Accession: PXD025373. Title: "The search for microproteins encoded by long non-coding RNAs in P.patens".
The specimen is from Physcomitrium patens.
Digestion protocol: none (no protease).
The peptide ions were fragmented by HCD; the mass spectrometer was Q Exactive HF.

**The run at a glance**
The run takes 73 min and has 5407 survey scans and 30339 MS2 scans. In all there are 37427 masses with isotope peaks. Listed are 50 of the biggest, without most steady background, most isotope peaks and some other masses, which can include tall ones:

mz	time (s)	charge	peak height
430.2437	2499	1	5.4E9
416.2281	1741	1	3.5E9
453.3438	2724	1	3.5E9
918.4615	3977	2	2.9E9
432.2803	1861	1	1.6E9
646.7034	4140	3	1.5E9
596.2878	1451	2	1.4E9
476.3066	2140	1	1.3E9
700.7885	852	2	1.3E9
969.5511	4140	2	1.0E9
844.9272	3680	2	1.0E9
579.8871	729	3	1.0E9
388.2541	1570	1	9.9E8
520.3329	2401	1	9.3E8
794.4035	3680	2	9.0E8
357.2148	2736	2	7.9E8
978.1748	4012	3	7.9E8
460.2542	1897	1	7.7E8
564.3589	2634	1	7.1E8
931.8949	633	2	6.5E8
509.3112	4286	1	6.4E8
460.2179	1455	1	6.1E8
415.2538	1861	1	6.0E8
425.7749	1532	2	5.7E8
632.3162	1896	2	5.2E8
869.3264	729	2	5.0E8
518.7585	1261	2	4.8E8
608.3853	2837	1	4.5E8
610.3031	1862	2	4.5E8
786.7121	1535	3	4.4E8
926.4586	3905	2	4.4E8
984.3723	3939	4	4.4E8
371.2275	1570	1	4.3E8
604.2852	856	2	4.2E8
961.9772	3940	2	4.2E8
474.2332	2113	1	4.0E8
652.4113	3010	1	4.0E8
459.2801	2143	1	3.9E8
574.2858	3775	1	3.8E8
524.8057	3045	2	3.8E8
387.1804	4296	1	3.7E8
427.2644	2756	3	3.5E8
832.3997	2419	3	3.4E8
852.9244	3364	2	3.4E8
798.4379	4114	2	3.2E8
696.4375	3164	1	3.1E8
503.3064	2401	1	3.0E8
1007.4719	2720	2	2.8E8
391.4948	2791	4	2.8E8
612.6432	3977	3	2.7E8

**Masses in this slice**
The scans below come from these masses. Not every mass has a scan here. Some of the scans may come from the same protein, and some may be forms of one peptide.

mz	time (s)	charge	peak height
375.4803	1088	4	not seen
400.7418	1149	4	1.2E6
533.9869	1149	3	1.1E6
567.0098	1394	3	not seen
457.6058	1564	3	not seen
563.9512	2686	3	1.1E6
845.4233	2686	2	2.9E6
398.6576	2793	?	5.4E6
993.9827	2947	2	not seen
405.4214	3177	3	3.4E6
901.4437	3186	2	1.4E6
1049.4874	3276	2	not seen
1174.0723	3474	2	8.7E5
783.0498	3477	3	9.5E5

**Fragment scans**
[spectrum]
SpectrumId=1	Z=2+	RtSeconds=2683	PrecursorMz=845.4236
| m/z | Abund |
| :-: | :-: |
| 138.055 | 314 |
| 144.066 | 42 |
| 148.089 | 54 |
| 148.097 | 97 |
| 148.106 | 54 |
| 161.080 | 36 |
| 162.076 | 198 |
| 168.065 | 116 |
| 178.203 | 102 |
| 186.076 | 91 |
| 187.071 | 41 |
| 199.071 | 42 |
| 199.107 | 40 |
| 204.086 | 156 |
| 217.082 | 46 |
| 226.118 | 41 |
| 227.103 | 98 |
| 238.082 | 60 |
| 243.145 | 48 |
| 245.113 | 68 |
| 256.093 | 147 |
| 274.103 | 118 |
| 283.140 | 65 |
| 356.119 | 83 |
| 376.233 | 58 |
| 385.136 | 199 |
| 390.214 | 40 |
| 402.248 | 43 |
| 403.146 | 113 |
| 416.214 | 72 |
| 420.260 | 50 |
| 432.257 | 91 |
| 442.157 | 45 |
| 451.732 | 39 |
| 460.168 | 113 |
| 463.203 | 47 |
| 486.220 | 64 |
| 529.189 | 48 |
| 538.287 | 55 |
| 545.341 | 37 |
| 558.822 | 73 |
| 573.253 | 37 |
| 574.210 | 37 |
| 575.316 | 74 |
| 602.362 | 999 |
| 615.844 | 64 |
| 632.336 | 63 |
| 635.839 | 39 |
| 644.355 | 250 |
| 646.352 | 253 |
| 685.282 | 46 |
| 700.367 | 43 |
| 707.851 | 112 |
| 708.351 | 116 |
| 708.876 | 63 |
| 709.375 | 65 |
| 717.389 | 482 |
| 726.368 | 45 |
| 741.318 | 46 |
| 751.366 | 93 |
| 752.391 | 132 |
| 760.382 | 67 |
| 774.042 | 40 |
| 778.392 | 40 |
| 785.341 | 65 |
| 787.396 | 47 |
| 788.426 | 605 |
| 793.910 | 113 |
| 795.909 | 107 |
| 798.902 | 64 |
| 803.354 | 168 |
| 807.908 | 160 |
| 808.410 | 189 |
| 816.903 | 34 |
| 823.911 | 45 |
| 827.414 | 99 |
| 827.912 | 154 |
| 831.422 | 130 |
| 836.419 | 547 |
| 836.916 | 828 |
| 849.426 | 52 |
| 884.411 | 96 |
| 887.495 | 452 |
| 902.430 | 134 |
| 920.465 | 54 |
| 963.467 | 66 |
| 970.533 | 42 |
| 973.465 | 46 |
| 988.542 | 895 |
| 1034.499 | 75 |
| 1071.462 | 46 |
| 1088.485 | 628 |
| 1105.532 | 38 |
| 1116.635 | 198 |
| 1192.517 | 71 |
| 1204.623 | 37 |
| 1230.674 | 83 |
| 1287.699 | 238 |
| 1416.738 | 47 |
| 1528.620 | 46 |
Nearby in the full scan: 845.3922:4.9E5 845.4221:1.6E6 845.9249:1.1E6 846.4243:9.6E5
Best hit: [Acetyl]-GSSEGNKTVADGLRSLG 99%
From: MBD domain-containing protein (LOC112291433, A9T1G2)
Fragment matches: y4 at 432.257 | y5 at 545.341 | y6 at 602.362 | y7 at 717.389 | y8 at 788.426 | y9 at 887.495 | y10 at 988.542 | y11 at 1116.635 | y11++ at 558.822 | y12 at 1230.674 | y12++ at 615.844 | y13 at 1287.699 | y13++ at 644.355 | y14 at 1416.738 | y14++ at 708.876 | y15++ at 752.391 | y16++ at 795.909 | b2 at 187.071 | b3 at 274.103 | b4 at 403.146 | b5 at 460.168 | b6 at 574.210 | b8 at 803.354 | b9 at 902.430 | b10 at 973.465 | b11 at 1088.485 | b12++ at 573.253 | b14++ at 707.851 | b15++ at 751.366 | b16++ at 807.908 | y7-NH3 at 700.367 | y10-H2O at 970.533 | y13-NH3++ at 635.839 | y16-NH3++ at 787.396 | b3-H2O at 256.093 | b4-H2O at 385.136 | b5-H2O at 442.157 | b7-NH3 at 685.282 | b8-H2O at 785.341 | b9-H2O at 884.411 | b11-NH3 at 1071.462 | b16-H2O++ at 798.902 | p-H2O++ at 836.419 | p-NH3++ at 836.916 | int(SE-H2O) at 199.071 | int(SE) at 217.082 | int(NK) at 243.145 | b14++ 13C at 708.351 | y14++ 13C at 709.375 | b16++ 13C at 808.410

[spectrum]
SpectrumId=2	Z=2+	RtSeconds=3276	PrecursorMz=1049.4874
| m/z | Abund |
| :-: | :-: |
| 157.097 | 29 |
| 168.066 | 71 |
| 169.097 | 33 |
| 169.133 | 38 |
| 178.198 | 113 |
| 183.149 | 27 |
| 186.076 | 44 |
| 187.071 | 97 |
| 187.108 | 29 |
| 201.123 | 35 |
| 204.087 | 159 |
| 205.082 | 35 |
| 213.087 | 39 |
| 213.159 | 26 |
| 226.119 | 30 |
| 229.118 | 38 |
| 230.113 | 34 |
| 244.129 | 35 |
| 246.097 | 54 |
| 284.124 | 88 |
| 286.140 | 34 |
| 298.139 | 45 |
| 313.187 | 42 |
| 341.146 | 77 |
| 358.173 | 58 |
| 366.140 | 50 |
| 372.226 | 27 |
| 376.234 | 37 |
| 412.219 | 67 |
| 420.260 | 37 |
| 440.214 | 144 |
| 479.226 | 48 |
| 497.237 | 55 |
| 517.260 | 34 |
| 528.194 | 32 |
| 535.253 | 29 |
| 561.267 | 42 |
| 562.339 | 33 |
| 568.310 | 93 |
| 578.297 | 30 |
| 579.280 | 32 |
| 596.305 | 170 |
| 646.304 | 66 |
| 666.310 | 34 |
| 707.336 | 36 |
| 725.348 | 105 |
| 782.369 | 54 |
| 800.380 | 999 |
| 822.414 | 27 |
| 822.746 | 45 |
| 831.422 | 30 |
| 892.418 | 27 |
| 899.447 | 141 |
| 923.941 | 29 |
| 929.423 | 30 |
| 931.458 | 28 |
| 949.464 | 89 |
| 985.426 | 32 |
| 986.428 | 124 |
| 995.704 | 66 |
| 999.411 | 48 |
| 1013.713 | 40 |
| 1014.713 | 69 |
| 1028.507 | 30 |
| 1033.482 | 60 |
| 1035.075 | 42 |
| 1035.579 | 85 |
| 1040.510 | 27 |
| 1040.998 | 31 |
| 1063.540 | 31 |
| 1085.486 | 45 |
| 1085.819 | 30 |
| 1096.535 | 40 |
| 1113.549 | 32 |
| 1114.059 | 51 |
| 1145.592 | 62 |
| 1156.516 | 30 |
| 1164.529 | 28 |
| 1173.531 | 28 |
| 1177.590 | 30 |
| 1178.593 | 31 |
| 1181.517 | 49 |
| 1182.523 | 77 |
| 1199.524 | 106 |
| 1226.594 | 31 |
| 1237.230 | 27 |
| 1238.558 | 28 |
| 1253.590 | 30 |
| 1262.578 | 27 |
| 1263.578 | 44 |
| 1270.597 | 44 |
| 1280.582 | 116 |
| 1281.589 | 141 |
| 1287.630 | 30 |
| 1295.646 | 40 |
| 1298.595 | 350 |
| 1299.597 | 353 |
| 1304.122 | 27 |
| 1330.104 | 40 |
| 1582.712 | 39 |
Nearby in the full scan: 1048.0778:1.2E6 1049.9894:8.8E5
Best hit: DSFKTSSMDSIVPGEGVGVEG 90%
From: GDP-D-glucose phosphorylase 1 (LOC112273041, A0A2K1IU99)
Fragment matches: y2 at 205.082 | y6 at 517.260 | y7 at 646.304 | y9 at 800.380 | y10 at 899.447 | b5 at 579.280 | b6 at 666.310 | b9 at 999.411 | b11 at 1199.524 | b12 at 1298.595 | y2-H2O at 187.071 | y3-H2O at 286.140 | y9-H2O at 782.369 | b5-H2O at 561.267 | b11-H2O at 1181.517 | b12-H2O at 1280.582 | a12 at 1270.597 | int(PGE) at 284.124 | int(GVGV) at 313.187 | int(PGEG) at 341.146 | int(PGEGV) at 440.214 | int(PGEGVG) at 497.237 | b12-H2O 13C at 1281.589 | b12 13C at 1299.597

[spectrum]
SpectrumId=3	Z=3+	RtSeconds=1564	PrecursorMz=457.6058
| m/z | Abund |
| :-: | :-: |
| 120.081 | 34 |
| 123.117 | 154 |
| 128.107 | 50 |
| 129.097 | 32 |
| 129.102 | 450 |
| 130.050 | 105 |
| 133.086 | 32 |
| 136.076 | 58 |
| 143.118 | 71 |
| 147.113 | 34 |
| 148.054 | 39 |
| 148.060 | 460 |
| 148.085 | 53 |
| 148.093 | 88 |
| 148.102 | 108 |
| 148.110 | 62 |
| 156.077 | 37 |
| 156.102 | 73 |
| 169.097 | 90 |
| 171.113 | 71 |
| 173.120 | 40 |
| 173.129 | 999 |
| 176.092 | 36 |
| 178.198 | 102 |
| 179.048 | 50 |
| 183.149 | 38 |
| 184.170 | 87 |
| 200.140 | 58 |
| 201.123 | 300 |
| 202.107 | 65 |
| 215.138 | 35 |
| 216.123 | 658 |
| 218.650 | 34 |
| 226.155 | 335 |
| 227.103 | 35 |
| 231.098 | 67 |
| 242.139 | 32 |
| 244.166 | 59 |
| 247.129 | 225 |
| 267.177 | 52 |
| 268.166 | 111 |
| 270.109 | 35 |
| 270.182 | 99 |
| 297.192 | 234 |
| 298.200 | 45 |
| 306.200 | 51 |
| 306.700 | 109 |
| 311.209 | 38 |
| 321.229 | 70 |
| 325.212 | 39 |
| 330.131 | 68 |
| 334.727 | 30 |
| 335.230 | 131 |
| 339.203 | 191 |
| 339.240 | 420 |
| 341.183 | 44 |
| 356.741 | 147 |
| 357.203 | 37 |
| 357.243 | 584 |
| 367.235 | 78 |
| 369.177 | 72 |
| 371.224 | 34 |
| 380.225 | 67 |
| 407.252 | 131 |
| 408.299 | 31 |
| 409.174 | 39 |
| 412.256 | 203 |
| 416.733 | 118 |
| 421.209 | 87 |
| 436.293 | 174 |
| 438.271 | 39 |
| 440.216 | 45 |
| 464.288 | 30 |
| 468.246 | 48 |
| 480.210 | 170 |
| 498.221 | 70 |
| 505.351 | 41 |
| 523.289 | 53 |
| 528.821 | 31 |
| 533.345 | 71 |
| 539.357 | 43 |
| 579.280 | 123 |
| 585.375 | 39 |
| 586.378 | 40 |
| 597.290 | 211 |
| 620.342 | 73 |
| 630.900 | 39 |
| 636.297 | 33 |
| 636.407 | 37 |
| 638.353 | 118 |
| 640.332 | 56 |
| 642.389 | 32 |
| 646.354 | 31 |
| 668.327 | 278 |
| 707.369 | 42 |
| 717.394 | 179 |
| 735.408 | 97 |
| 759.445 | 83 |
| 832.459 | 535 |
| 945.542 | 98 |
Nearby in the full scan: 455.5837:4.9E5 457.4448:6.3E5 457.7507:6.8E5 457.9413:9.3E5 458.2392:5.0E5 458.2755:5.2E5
Best hit: TVPKIPPPEPAKP 99%
From: SHSP domain-containing protein (LOC112288210, A9RIP2)
Fragment matches: y2 at 244.166 | y4 at 412.256 | y6 at 638.353 | y7 at 735.408 | y8 at 832.459 | y8++ at 416.733 | y9 at 945.542 | b2 at 201.123 | b5 at 539.357 | b5++ at 270.182 | b6 at 636.407 | b7++ at 367.235 | y2-H2O at 226.155 | y3-H2O at 297.192 | y5-H2O at 523.289 | y6-H2O at 620.342 | y7-H2O at 717.394 | b8-NH3++ at 407.252 | a2 at 173.129 | int(PKI) at 339.240 | int(PPPE) at 421.209 | int(PKIP) at 436.293 | int(PKIPP) at 533.345

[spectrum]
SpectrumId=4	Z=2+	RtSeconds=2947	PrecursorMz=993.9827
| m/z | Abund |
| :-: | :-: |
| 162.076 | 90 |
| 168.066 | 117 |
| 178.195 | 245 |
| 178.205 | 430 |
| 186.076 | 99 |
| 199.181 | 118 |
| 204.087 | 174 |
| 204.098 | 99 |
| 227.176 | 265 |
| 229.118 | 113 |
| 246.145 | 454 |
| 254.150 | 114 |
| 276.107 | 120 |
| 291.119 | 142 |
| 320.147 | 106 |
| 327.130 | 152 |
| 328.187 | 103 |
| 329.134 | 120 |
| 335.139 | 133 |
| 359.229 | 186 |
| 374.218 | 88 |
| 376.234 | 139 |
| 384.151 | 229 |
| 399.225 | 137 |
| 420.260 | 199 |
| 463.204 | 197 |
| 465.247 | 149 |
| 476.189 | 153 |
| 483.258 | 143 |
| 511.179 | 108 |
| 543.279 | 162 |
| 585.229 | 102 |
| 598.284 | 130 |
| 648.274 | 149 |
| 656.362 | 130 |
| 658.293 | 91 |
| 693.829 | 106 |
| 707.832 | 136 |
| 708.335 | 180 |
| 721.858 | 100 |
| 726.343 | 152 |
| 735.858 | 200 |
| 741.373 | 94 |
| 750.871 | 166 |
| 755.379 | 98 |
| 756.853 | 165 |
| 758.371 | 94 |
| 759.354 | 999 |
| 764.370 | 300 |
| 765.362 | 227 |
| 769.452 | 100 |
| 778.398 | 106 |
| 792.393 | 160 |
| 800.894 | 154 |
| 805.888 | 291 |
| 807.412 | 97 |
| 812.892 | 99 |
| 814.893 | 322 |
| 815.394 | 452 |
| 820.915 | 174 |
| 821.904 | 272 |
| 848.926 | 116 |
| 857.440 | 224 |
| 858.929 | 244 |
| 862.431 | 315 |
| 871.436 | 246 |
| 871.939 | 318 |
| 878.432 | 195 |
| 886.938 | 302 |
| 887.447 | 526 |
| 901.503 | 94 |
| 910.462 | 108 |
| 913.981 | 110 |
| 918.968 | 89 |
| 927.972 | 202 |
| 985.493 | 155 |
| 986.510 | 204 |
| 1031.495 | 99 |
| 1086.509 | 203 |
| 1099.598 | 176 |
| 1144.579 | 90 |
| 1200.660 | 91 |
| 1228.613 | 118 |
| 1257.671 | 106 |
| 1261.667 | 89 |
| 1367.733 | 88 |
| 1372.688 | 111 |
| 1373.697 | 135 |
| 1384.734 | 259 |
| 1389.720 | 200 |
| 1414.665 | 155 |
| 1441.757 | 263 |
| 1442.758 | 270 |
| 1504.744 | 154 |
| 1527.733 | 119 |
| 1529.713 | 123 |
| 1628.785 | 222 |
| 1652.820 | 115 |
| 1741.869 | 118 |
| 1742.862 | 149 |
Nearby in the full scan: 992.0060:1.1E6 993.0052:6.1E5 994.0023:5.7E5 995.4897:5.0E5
Best hit: SNGTGEGPSTIVKPPMVMAN 99%
From: Thioredoxin reductase (LOC112285975, A0A2K1K6R1)
Fragment matches: y2 at 204.098 | y3 at 335.139 | y7 at 759.354 | y8 at 887.447 | y9 at 986.510 | y10 at 1099.598 | y11 at 1200.660 | y13 at 1384.734 | y14 at 1441.757 | b13 at 1228.613 | b17 at 1652.820 | b19++ at 927.972 | y16-NH3++ at 805.888 | b7-H2O at 585.229 | int(PSTI) at 399.225 | y14 13C at 1442.758
Probable co-eluting peptide: LTGPGGDGASTTAKEADVLLN [z=2] - y2 at 246.145 | y3 at 359.229 | b6 at 483.258 | b7 at 598.284 | b9 at 726.343 | y8 at 901.503 | b13 at 1086.509 | y12 at 1261.667 | y14 at 1389.720 | y15 at 1504.744 | b17 at 1529.713 | b18 at 1628.785 | b19 at 1741.869

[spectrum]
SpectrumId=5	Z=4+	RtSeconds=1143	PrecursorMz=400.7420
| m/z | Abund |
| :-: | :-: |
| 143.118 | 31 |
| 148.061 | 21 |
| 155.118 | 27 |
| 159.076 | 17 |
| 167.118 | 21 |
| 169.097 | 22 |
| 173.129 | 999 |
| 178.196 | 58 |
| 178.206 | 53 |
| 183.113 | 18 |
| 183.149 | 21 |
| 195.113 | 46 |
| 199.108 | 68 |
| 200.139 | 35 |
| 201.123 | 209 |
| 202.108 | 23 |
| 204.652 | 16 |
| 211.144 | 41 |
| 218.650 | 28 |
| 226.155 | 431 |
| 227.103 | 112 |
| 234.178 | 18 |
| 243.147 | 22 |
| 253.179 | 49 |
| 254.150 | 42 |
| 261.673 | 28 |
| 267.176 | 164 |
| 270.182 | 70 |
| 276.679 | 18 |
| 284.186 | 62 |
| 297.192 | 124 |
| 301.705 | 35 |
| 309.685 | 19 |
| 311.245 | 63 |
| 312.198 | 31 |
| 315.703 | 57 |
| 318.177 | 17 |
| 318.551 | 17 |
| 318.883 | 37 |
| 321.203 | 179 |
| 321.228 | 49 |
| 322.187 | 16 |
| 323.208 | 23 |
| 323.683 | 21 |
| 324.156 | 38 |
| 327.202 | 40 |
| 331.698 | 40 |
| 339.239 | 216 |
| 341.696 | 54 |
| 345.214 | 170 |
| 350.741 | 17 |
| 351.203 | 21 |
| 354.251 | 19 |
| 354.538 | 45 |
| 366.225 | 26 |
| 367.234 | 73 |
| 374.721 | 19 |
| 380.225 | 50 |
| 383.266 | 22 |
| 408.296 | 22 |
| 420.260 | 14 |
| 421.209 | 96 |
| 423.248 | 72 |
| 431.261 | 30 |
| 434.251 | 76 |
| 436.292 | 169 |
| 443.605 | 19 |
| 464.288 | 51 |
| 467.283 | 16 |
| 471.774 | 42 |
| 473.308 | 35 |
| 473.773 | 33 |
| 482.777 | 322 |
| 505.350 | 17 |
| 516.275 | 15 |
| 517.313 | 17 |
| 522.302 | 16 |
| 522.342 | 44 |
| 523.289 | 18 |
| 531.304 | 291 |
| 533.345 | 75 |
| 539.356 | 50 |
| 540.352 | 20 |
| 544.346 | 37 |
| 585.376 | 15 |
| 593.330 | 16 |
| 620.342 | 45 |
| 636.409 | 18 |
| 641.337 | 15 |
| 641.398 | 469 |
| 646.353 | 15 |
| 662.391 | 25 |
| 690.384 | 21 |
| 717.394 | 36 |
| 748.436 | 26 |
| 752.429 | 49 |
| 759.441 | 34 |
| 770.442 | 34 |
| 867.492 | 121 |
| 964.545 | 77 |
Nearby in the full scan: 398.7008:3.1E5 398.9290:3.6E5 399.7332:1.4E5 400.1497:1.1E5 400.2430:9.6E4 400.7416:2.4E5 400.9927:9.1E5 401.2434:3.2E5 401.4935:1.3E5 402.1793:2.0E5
Against scan 3, this peptide measures about 229.14 Da heavier. Recurring here: that scan's b2, b5, b5++, b6 and b7++. Shifted by that mass, divided by the ion's charge: scan 3's y2 to 473.308 (y4 here), y4 to 641.398 (y6 here), y6 to 867.492 (y8 here), y7 to 964.545 (y9 here), y8++ to 531.304 (y10++ here).
Best hit: TVPKIPPPEPAKPKT 99%
From: SHSP domain-containing protein (LOC112288210, A9RIP2)
Fragment matches: y3 at 345.214 | y4 at 473.308 | y5 at 544.346 | y6 at 641.398 | y6++ at 321.203 | y7 at 770.442 | y8 at 867.492 | y8++ at 434.251 | y9 at 964.545 | y9++ at 482.777 | y9+++ at 322.187 | y10++ at 531.304 | y10+++ at 354.538 | y13+++ at 467.283 | b2 at 201.123 | b5 at 539.356 | b5++ at 270.182 | b6 at 636.409 | b7++ at 367.234 | y3-H2O at 327.202 | y6-H2O++ at 312.198 | y7-H2O at 752.429 | y9-H2O++ at 473.773 | y10-H2O++ at 522.302 | b2-H2O at 183.113 | b9-NH3++ at 471.774 | a2 at 173.129 | int(PP-CO) at 167.118 | int(PA) at 169.097 | int(IP-CO) at 183.149 | int(PP) at 195.113 | int(PE-CO) at 199.108 | int(AK) at 200.139 | int(IP) at 211.144 | int(PK) at 226.155 | int(PE) at 227.103 | int(PAK) at 297.192 | int(PPE) at 324.156 | int(PKI) at 339.239 | int(KPK) at 354.251 | int(PPPE) at 421.209 | int(PKIP) at 436.292 | int(PAKPK) at 522.342 | int(PEPAK) at 523.289 | int(PKIPP) at 533.345 | int(PPEPAK) at 620.342

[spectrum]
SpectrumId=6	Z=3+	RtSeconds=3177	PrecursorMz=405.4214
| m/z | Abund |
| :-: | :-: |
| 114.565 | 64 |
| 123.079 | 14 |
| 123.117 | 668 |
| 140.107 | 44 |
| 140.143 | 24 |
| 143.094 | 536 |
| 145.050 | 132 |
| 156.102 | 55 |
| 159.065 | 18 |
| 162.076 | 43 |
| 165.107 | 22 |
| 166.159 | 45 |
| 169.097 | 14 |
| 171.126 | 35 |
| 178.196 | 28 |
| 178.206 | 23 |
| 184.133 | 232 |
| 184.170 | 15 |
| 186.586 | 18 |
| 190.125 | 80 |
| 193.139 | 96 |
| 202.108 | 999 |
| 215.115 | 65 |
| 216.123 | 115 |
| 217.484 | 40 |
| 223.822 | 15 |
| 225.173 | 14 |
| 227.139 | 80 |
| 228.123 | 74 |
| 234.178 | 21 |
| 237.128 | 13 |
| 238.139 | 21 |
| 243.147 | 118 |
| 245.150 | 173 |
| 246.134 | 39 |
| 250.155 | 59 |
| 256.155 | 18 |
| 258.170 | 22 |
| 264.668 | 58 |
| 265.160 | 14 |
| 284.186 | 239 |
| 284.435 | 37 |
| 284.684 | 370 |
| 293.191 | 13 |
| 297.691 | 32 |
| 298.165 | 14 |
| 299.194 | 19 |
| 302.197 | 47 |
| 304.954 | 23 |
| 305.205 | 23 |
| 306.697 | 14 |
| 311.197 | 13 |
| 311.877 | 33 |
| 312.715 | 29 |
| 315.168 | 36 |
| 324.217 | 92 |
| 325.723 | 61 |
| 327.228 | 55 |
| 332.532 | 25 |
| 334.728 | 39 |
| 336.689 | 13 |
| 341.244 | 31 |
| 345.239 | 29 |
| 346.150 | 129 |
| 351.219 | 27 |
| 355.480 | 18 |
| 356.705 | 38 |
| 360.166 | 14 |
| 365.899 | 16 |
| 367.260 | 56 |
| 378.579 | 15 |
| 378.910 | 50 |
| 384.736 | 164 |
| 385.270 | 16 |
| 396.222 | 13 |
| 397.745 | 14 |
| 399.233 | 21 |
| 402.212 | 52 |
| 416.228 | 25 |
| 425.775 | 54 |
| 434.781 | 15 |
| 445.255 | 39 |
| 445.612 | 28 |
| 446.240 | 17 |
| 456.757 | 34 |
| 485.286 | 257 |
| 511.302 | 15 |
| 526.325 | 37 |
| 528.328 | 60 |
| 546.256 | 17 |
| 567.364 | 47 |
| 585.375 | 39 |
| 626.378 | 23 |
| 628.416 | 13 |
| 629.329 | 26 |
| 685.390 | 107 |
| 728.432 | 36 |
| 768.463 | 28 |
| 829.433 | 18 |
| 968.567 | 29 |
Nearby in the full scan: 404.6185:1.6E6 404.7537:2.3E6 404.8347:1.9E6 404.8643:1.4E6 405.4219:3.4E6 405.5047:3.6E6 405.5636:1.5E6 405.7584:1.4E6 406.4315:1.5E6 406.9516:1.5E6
Best hit: no confident match

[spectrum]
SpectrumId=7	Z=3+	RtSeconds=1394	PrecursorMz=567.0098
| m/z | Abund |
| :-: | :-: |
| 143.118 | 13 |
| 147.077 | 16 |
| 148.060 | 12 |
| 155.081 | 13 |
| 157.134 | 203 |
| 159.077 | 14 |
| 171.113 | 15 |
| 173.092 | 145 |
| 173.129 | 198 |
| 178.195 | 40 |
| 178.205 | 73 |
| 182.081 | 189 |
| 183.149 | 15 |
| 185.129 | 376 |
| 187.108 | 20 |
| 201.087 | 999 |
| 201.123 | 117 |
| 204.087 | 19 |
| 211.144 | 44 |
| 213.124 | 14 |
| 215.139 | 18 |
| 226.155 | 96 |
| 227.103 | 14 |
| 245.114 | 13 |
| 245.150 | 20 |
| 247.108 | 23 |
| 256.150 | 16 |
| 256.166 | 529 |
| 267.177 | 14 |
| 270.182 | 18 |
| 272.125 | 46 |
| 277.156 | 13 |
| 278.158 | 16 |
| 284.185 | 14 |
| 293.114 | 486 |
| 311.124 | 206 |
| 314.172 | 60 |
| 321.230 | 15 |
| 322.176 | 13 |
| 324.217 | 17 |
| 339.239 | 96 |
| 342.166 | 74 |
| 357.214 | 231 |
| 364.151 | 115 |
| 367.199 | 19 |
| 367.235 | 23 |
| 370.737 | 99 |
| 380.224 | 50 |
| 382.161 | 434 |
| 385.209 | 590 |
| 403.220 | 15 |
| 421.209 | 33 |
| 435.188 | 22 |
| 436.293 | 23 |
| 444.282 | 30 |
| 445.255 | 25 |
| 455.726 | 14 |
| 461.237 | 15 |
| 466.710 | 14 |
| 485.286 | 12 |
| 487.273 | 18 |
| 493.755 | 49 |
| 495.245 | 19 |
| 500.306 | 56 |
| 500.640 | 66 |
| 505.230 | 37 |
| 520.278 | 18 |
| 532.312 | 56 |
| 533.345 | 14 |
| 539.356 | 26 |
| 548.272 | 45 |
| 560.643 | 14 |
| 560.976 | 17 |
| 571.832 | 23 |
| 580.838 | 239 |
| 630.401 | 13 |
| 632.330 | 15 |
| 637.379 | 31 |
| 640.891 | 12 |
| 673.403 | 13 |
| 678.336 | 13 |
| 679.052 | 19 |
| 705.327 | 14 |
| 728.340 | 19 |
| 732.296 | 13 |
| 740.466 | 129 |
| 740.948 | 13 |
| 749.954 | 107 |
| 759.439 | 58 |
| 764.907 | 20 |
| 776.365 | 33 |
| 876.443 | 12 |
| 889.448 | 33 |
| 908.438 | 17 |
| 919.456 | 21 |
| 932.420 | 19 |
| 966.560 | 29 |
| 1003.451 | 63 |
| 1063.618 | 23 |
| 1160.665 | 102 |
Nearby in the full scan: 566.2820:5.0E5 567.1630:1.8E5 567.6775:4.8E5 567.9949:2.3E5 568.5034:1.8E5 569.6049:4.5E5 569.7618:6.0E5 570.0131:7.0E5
Compared with scan 5, this peptide measures about 99.07 Da heavier. Shared peaks include scan 5's b2, b5, b5++ and b7++. Shifted by that mass, divided by the ion's charge: that scan's y3 to 444.282 (y4 here), y6 to 740.466 (y7 here), y6++ to 370.737 (y7++ here), y8 to 966.560 (y9 here), y9 to 1063.618 (y10 here).
Best hit: TVPKIPPPEPAKPKTV 99%
From: SHSP domain-containing protein (LOC112288210, A9RIP2)
Fragment matches: y4 at 444.282 | y7 at 740.466 | y7++ at 370.737 | y9 at 966.560 | y10 at 1063.618 | y10++ at 532.312 | y11 at 1160.665 | y11++ at 580.838 | y12++ at 637.379 | y14++ at 749.954 | y14+++ at 500.306 | b2 at 201.123 | b5 at 539.356 | b5++ at 270.182 | b7++ at 367.235 | b14++ at 740.948 | y11-H2O++ at 571.832 | a2 at 173.129 | y14+++ 13C at 500.640

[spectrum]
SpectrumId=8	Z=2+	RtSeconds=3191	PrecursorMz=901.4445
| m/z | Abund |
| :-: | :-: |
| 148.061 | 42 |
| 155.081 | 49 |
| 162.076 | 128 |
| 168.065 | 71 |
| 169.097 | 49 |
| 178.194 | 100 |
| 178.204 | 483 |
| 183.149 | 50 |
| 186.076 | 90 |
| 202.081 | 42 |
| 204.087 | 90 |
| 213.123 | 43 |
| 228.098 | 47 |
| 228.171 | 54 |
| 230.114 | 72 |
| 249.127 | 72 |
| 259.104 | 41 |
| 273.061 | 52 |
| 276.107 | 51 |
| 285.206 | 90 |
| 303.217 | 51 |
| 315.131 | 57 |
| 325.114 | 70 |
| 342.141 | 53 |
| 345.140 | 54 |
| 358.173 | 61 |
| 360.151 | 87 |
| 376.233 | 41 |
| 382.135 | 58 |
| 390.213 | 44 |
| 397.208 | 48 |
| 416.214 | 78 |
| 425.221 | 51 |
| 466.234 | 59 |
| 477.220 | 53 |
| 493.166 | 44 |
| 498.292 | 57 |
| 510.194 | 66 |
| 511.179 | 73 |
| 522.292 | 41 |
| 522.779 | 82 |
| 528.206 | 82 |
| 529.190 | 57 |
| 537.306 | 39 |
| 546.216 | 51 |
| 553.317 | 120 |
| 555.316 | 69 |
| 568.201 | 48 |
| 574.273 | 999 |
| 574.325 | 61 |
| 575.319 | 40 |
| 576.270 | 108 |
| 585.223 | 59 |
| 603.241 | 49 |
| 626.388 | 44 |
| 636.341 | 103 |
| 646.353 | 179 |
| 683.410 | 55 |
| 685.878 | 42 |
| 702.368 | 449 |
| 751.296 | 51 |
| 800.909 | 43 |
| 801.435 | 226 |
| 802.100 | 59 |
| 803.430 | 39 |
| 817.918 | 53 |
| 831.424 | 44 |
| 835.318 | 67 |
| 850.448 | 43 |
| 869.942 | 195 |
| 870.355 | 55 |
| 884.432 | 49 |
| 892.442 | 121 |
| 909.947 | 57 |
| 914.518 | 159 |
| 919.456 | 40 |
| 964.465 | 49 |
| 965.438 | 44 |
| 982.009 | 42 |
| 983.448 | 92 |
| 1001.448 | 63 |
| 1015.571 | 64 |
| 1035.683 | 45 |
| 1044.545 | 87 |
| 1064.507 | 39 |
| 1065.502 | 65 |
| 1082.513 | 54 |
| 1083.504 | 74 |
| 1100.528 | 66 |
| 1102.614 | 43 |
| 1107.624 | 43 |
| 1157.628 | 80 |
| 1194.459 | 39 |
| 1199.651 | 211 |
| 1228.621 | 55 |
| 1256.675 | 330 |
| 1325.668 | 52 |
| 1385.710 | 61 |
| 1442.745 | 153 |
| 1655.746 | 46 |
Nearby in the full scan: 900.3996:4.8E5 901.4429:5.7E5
Compared with scan 4, this peptide measures about 185.08 Da lighter. The peaks in common include that scan's b13. Shifted by that mass: that scan's y7 to 574.273 (y5 here), y8 to 702.368 (y6 here), y9 to 801.435 (y7 here), y10 to 914.518 (y8 here), y11 to 1015.571 (y9 here).
Best hit: SNGTGEGPSTIVKPPMVM 99%
From: Thioredoxin reductase (LOC112285975, A0A2K1K6R1)
Fragment matches: y2 at 249.127 | y4 at 477.220 | y5 at 574.273 | y6 at 702.368 | y7 at 801.435 | y8 at 914.518 | y9 at 1015.571 | y10 at 1102.614 | y11 at 1199.651 | y12 at 1256.675 | y13 at 1385.710 | y14 at 1442.745 | y16++ at 800.909 | b2 at 202.081 | b3 at 259.104 | b4 at 360.151 | b6 at 546.216 | b7 at 603.241 | b11 at 1001.448 | b12 at 1100.528 | b13 at 1228.621 | b14 at 1325.668 | b4-H2O at 342.141 | b6-H2O at 528.206 | b6-NH3 at 529.190 | b7-H2O at 585.223 | b10-H2O at 870.355 | b11-H2O at 983.448 | b12-H2O at 1082.513 | b12-NH3 at 1083.504 | b17-H2O++ at 817.918 | p-H2O++ at 892.442 | int(GP) at 155.081 | int(VK) at 228.171 | int(GTGE) at 345.140 | int(PPMV) at 425.221 | int(PSTIV) at 498.292 | int(PSTIVK) at 626.388

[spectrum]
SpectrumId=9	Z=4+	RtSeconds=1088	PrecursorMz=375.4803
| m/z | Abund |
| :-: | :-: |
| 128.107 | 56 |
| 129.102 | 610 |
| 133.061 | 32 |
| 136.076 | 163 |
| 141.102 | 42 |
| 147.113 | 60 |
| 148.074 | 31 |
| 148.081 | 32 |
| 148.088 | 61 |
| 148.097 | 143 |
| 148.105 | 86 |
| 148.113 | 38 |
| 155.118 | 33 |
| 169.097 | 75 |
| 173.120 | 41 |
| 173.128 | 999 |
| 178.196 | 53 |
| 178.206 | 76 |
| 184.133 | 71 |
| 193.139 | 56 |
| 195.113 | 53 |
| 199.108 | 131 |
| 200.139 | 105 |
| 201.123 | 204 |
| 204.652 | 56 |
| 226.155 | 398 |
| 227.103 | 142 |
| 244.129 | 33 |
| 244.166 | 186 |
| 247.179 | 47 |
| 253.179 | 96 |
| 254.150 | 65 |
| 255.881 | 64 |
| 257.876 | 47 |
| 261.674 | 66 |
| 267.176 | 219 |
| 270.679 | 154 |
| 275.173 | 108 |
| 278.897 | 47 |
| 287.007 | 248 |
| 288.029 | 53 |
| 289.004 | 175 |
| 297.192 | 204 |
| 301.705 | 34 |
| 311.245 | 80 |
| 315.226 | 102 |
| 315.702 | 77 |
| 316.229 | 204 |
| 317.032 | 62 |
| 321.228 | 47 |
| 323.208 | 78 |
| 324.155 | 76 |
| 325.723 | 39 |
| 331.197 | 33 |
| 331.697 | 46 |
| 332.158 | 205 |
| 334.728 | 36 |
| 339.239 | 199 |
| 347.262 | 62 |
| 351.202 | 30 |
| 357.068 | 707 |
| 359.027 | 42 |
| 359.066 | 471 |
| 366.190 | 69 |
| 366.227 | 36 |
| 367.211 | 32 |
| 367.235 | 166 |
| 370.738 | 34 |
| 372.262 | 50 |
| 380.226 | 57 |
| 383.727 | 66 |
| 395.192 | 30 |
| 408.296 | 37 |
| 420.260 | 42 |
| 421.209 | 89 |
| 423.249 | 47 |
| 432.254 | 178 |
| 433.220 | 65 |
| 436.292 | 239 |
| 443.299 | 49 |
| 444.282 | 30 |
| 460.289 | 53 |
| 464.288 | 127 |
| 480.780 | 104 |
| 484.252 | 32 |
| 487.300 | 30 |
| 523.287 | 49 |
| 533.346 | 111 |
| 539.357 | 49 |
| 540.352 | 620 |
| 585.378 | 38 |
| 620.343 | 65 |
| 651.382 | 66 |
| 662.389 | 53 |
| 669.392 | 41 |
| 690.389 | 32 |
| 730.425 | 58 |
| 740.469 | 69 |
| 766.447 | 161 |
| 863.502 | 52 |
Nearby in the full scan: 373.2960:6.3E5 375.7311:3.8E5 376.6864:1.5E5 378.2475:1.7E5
Compared with scan 5, this peptide measures about 101.05 Da lighter. Shared peaks include scan 5's b2, b5 and b7++. Moved by the same mass, divided by the ion's charge: scan 5's y3 to 244.166 (y2 here), y4 to 372.262 (y3 here), y5 to 443.299 (y4 here), y6 to 540.352 (y5 here), y6++ to 270.679 (y5++ here).
Best hit: TVPKIPPPEPAKPK 99%
From: SHSP domain-containing protein (LOC112288210, A9RIP2)
Fragment matches: y1 at 147.113 | y2 at 244.166 | y3 at 372.262 | y4 at 443.299 | y5 at 540.352 | y5++ at 270.679 | y6 at 669.392 | y7 at 766.447 | y7++ at 383.727 | y8 at 863.502 | y8++ at 432.254 | y9++ at 480.780 | b2 at 201.123 | b5 at 539.357 | b7++ at 367.235 | y1-H2O at 129.102 | y2-H2O at 226.155 | y6-H2O at 651.382 | y8-H2O++ at 423.249 | a2 at 173.128 | int(PAK) at 297.192 | int(PPE) at 324.155 | int(PKI) at 339.239 | int(PEPA) at 395.192 | int(PPPE) at 421.209 | int(PKIP) at 436.292 | int(PEPAK) at 523.287 | int(PKIPP) at 533.346 | int(PPEPAK) at 620.343

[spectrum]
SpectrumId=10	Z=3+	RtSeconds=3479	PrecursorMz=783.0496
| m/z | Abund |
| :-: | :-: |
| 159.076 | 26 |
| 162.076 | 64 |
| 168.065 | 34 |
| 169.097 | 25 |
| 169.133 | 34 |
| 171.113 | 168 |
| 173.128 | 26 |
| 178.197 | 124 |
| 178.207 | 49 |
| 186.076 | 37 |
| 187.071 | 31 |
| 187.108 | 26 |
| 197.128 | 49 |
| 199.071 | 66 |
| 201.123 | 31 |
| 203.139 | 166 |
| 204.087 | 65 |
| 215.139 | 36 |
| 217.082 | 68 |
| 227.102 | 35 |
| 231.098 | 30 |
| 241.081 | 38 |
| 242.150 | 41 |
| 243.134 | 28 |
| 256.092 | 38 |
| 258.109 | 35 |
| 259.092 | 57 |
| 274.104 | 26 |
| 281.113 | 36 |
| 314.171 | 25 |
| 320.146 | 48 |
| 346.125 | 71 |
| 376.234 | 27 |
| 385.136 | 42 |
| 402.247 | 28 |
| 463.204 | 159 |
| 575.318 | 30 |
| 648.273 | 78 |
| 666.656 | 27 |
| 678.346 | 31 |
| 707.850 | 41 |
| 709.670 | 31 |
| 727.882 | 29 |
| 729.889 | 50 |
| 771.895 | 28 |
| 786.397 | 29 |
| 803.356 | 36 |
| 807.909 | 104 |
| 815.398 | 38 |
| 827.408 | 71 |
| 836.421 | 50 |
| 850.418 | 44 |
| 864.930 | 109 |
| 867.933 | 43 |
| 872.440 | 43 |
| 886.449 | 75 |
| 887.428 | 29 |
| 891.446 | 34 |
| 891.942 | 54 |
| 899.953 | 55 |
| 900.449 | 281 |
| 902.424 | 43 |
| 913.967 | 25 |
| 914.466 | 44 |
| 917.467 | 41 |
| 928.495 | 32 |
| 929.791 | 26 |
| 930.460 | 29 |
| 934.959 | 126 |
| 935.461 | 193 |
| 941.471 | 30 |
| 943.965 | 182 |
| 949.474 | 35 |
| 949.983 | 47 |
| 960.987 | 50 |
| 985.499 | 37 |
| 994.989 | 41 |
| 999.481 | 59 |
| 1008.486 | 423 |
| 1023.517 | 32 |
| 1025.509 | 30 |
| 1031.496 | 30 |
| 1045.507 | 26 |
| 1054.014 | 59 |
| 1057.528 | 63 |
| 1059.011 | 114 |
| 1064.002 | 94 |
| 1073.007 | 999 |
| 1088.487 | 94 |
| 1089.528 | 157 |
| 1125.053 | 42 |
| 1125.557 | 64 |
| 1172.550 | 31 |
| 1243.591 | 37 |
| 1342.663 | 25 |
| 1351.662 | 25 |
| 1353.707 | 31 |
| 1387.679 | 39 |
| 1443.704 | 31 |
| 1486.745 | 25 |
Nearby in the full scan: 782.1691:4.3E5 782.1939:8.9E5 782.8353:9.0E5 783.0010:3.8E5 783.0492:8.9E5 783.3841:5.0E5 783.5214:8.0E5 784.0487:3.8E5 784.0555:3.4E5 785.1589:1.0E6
Relative to scan 1, the neutral mass is about 657.29 Da heavier. Recurring here: scan 1's b2, b3, b8, b9, b11, b14++ and b16++.
Best hit: [Acetyl]-GSSEGNKTVADGLRSLGGASEELA 99%
From: MBD domain-containing protein (LOC112291433, A9T1G2)
Fragment matches: y2 at 203.139 | b2 at 187.071 | b3 at 274.104 | b8 at 803.356 | b9 at 902.424 | b11 at 1088.487 | b14++ at 707.850 | b16++ at 807.909 | b17++ at 836.421 | b18++ at 864.930 | b19++ at 900.449 | b20++ at 943.965 | b21++ at 1008.486 | b22++ at 1073.007 | y3-H2O at 314.171 | b3-H2O at 256.092 | b4-H2O at 385.136 | b17-H2O++ at 827.408 | b19-H2O++ at 891.446 | b19-NH3++ at 891.942 | b20-H2O++ at 934.959 | b21-H2O++ at 999.481 | b22-H2O++ at 1064.002 | a2 at 159.076 | int(VA) at 171.113 | int(TV-CO) at 173.128 | int(SE-H2O) at 199.071 | int(TV) at 201.123 | int(EL-CO) at 215.139 | int(SE) at 217.082 | int(EE-CO) at 231.098 | int(EE-H2O) at 241.081 | int(EL) at 243.134 | int(EE) at 259.092 | int(SEE) at 346.125 | b20-H2O++ 13C at 935.461

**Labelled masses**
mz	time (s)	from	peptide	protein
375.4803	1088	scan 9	TVPKIPPPEPAKPK	SHSP domain-containing protein (A9RIP2)
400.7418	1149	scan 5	TVPKIPPPEPAKPKT	SHSP domain-containing protein (A9RIP2)
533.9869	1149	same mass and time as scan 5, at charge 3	TVPKIPPPEPAKPKT	SHSP domain-containing protein (A9RIP2)
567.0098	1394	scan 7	TVPKIPPPEPAKPKTV	SHSP domain-containing protein (A9RIP2)
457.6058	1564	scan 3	TVPKIPPPEPAKP	SHSP domain-containing protein (A9RIP2)
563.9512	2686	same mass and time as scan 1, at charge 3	[Acetyl]-GSSEGNKTVADGLRSLG	MBD domain-containing protein (A9T1G2)
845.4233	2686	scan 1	[Acetyl]-GSSEGNKTVADGLRSLG	MBD domain-containing protein (A9T1G2)
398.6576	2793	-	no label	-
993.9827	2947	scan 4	SNGTGEGPSTIVKPPMVMAN	Thioredoxin reductase (A0A2K1K6R1)
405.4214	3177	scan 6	no label	-
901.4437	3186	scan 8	SNGTGEGPSTIVKPPMVM	Thioredoxin reductase (A0A2K1K6R1)
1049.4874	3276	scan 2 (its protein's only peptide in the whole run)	DSFKTSSMDSIVPGEGVGVEG	GDP-D-glucose phosphorylase 1 (A0A2K1IU99) (rests on one peptide)
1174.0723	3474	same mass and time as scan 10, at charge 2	[Acetyl]-GSSEGNKTVADGLRSLGGASEELA	MBD domain-containing protein (A9T1G2)
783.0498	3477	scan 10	[Acetyl]-GSSEGNKTVADGLRSLGGASEELA	MBD domain-containing protein (A9T1G2)

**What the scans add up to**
- Scans 1 and 10: 2 peptides of MBD domain-containing protein (LOC112291433, A9T1G2). These scans cover residues 2-25 of its 251 residues.
- Scans 3, 5, 7 and 9: 4 peptides of SHSP domain-containing protein (LOC112288210, A9RIP2). These scans cover residues 141-156 of its 161 residues.
- Scans 4 and 8: 2 peptides of Thioredoxin reductase (LOC112285975, A0A2K1K6R1). These scans cover residues 438-457 of its 462 residues.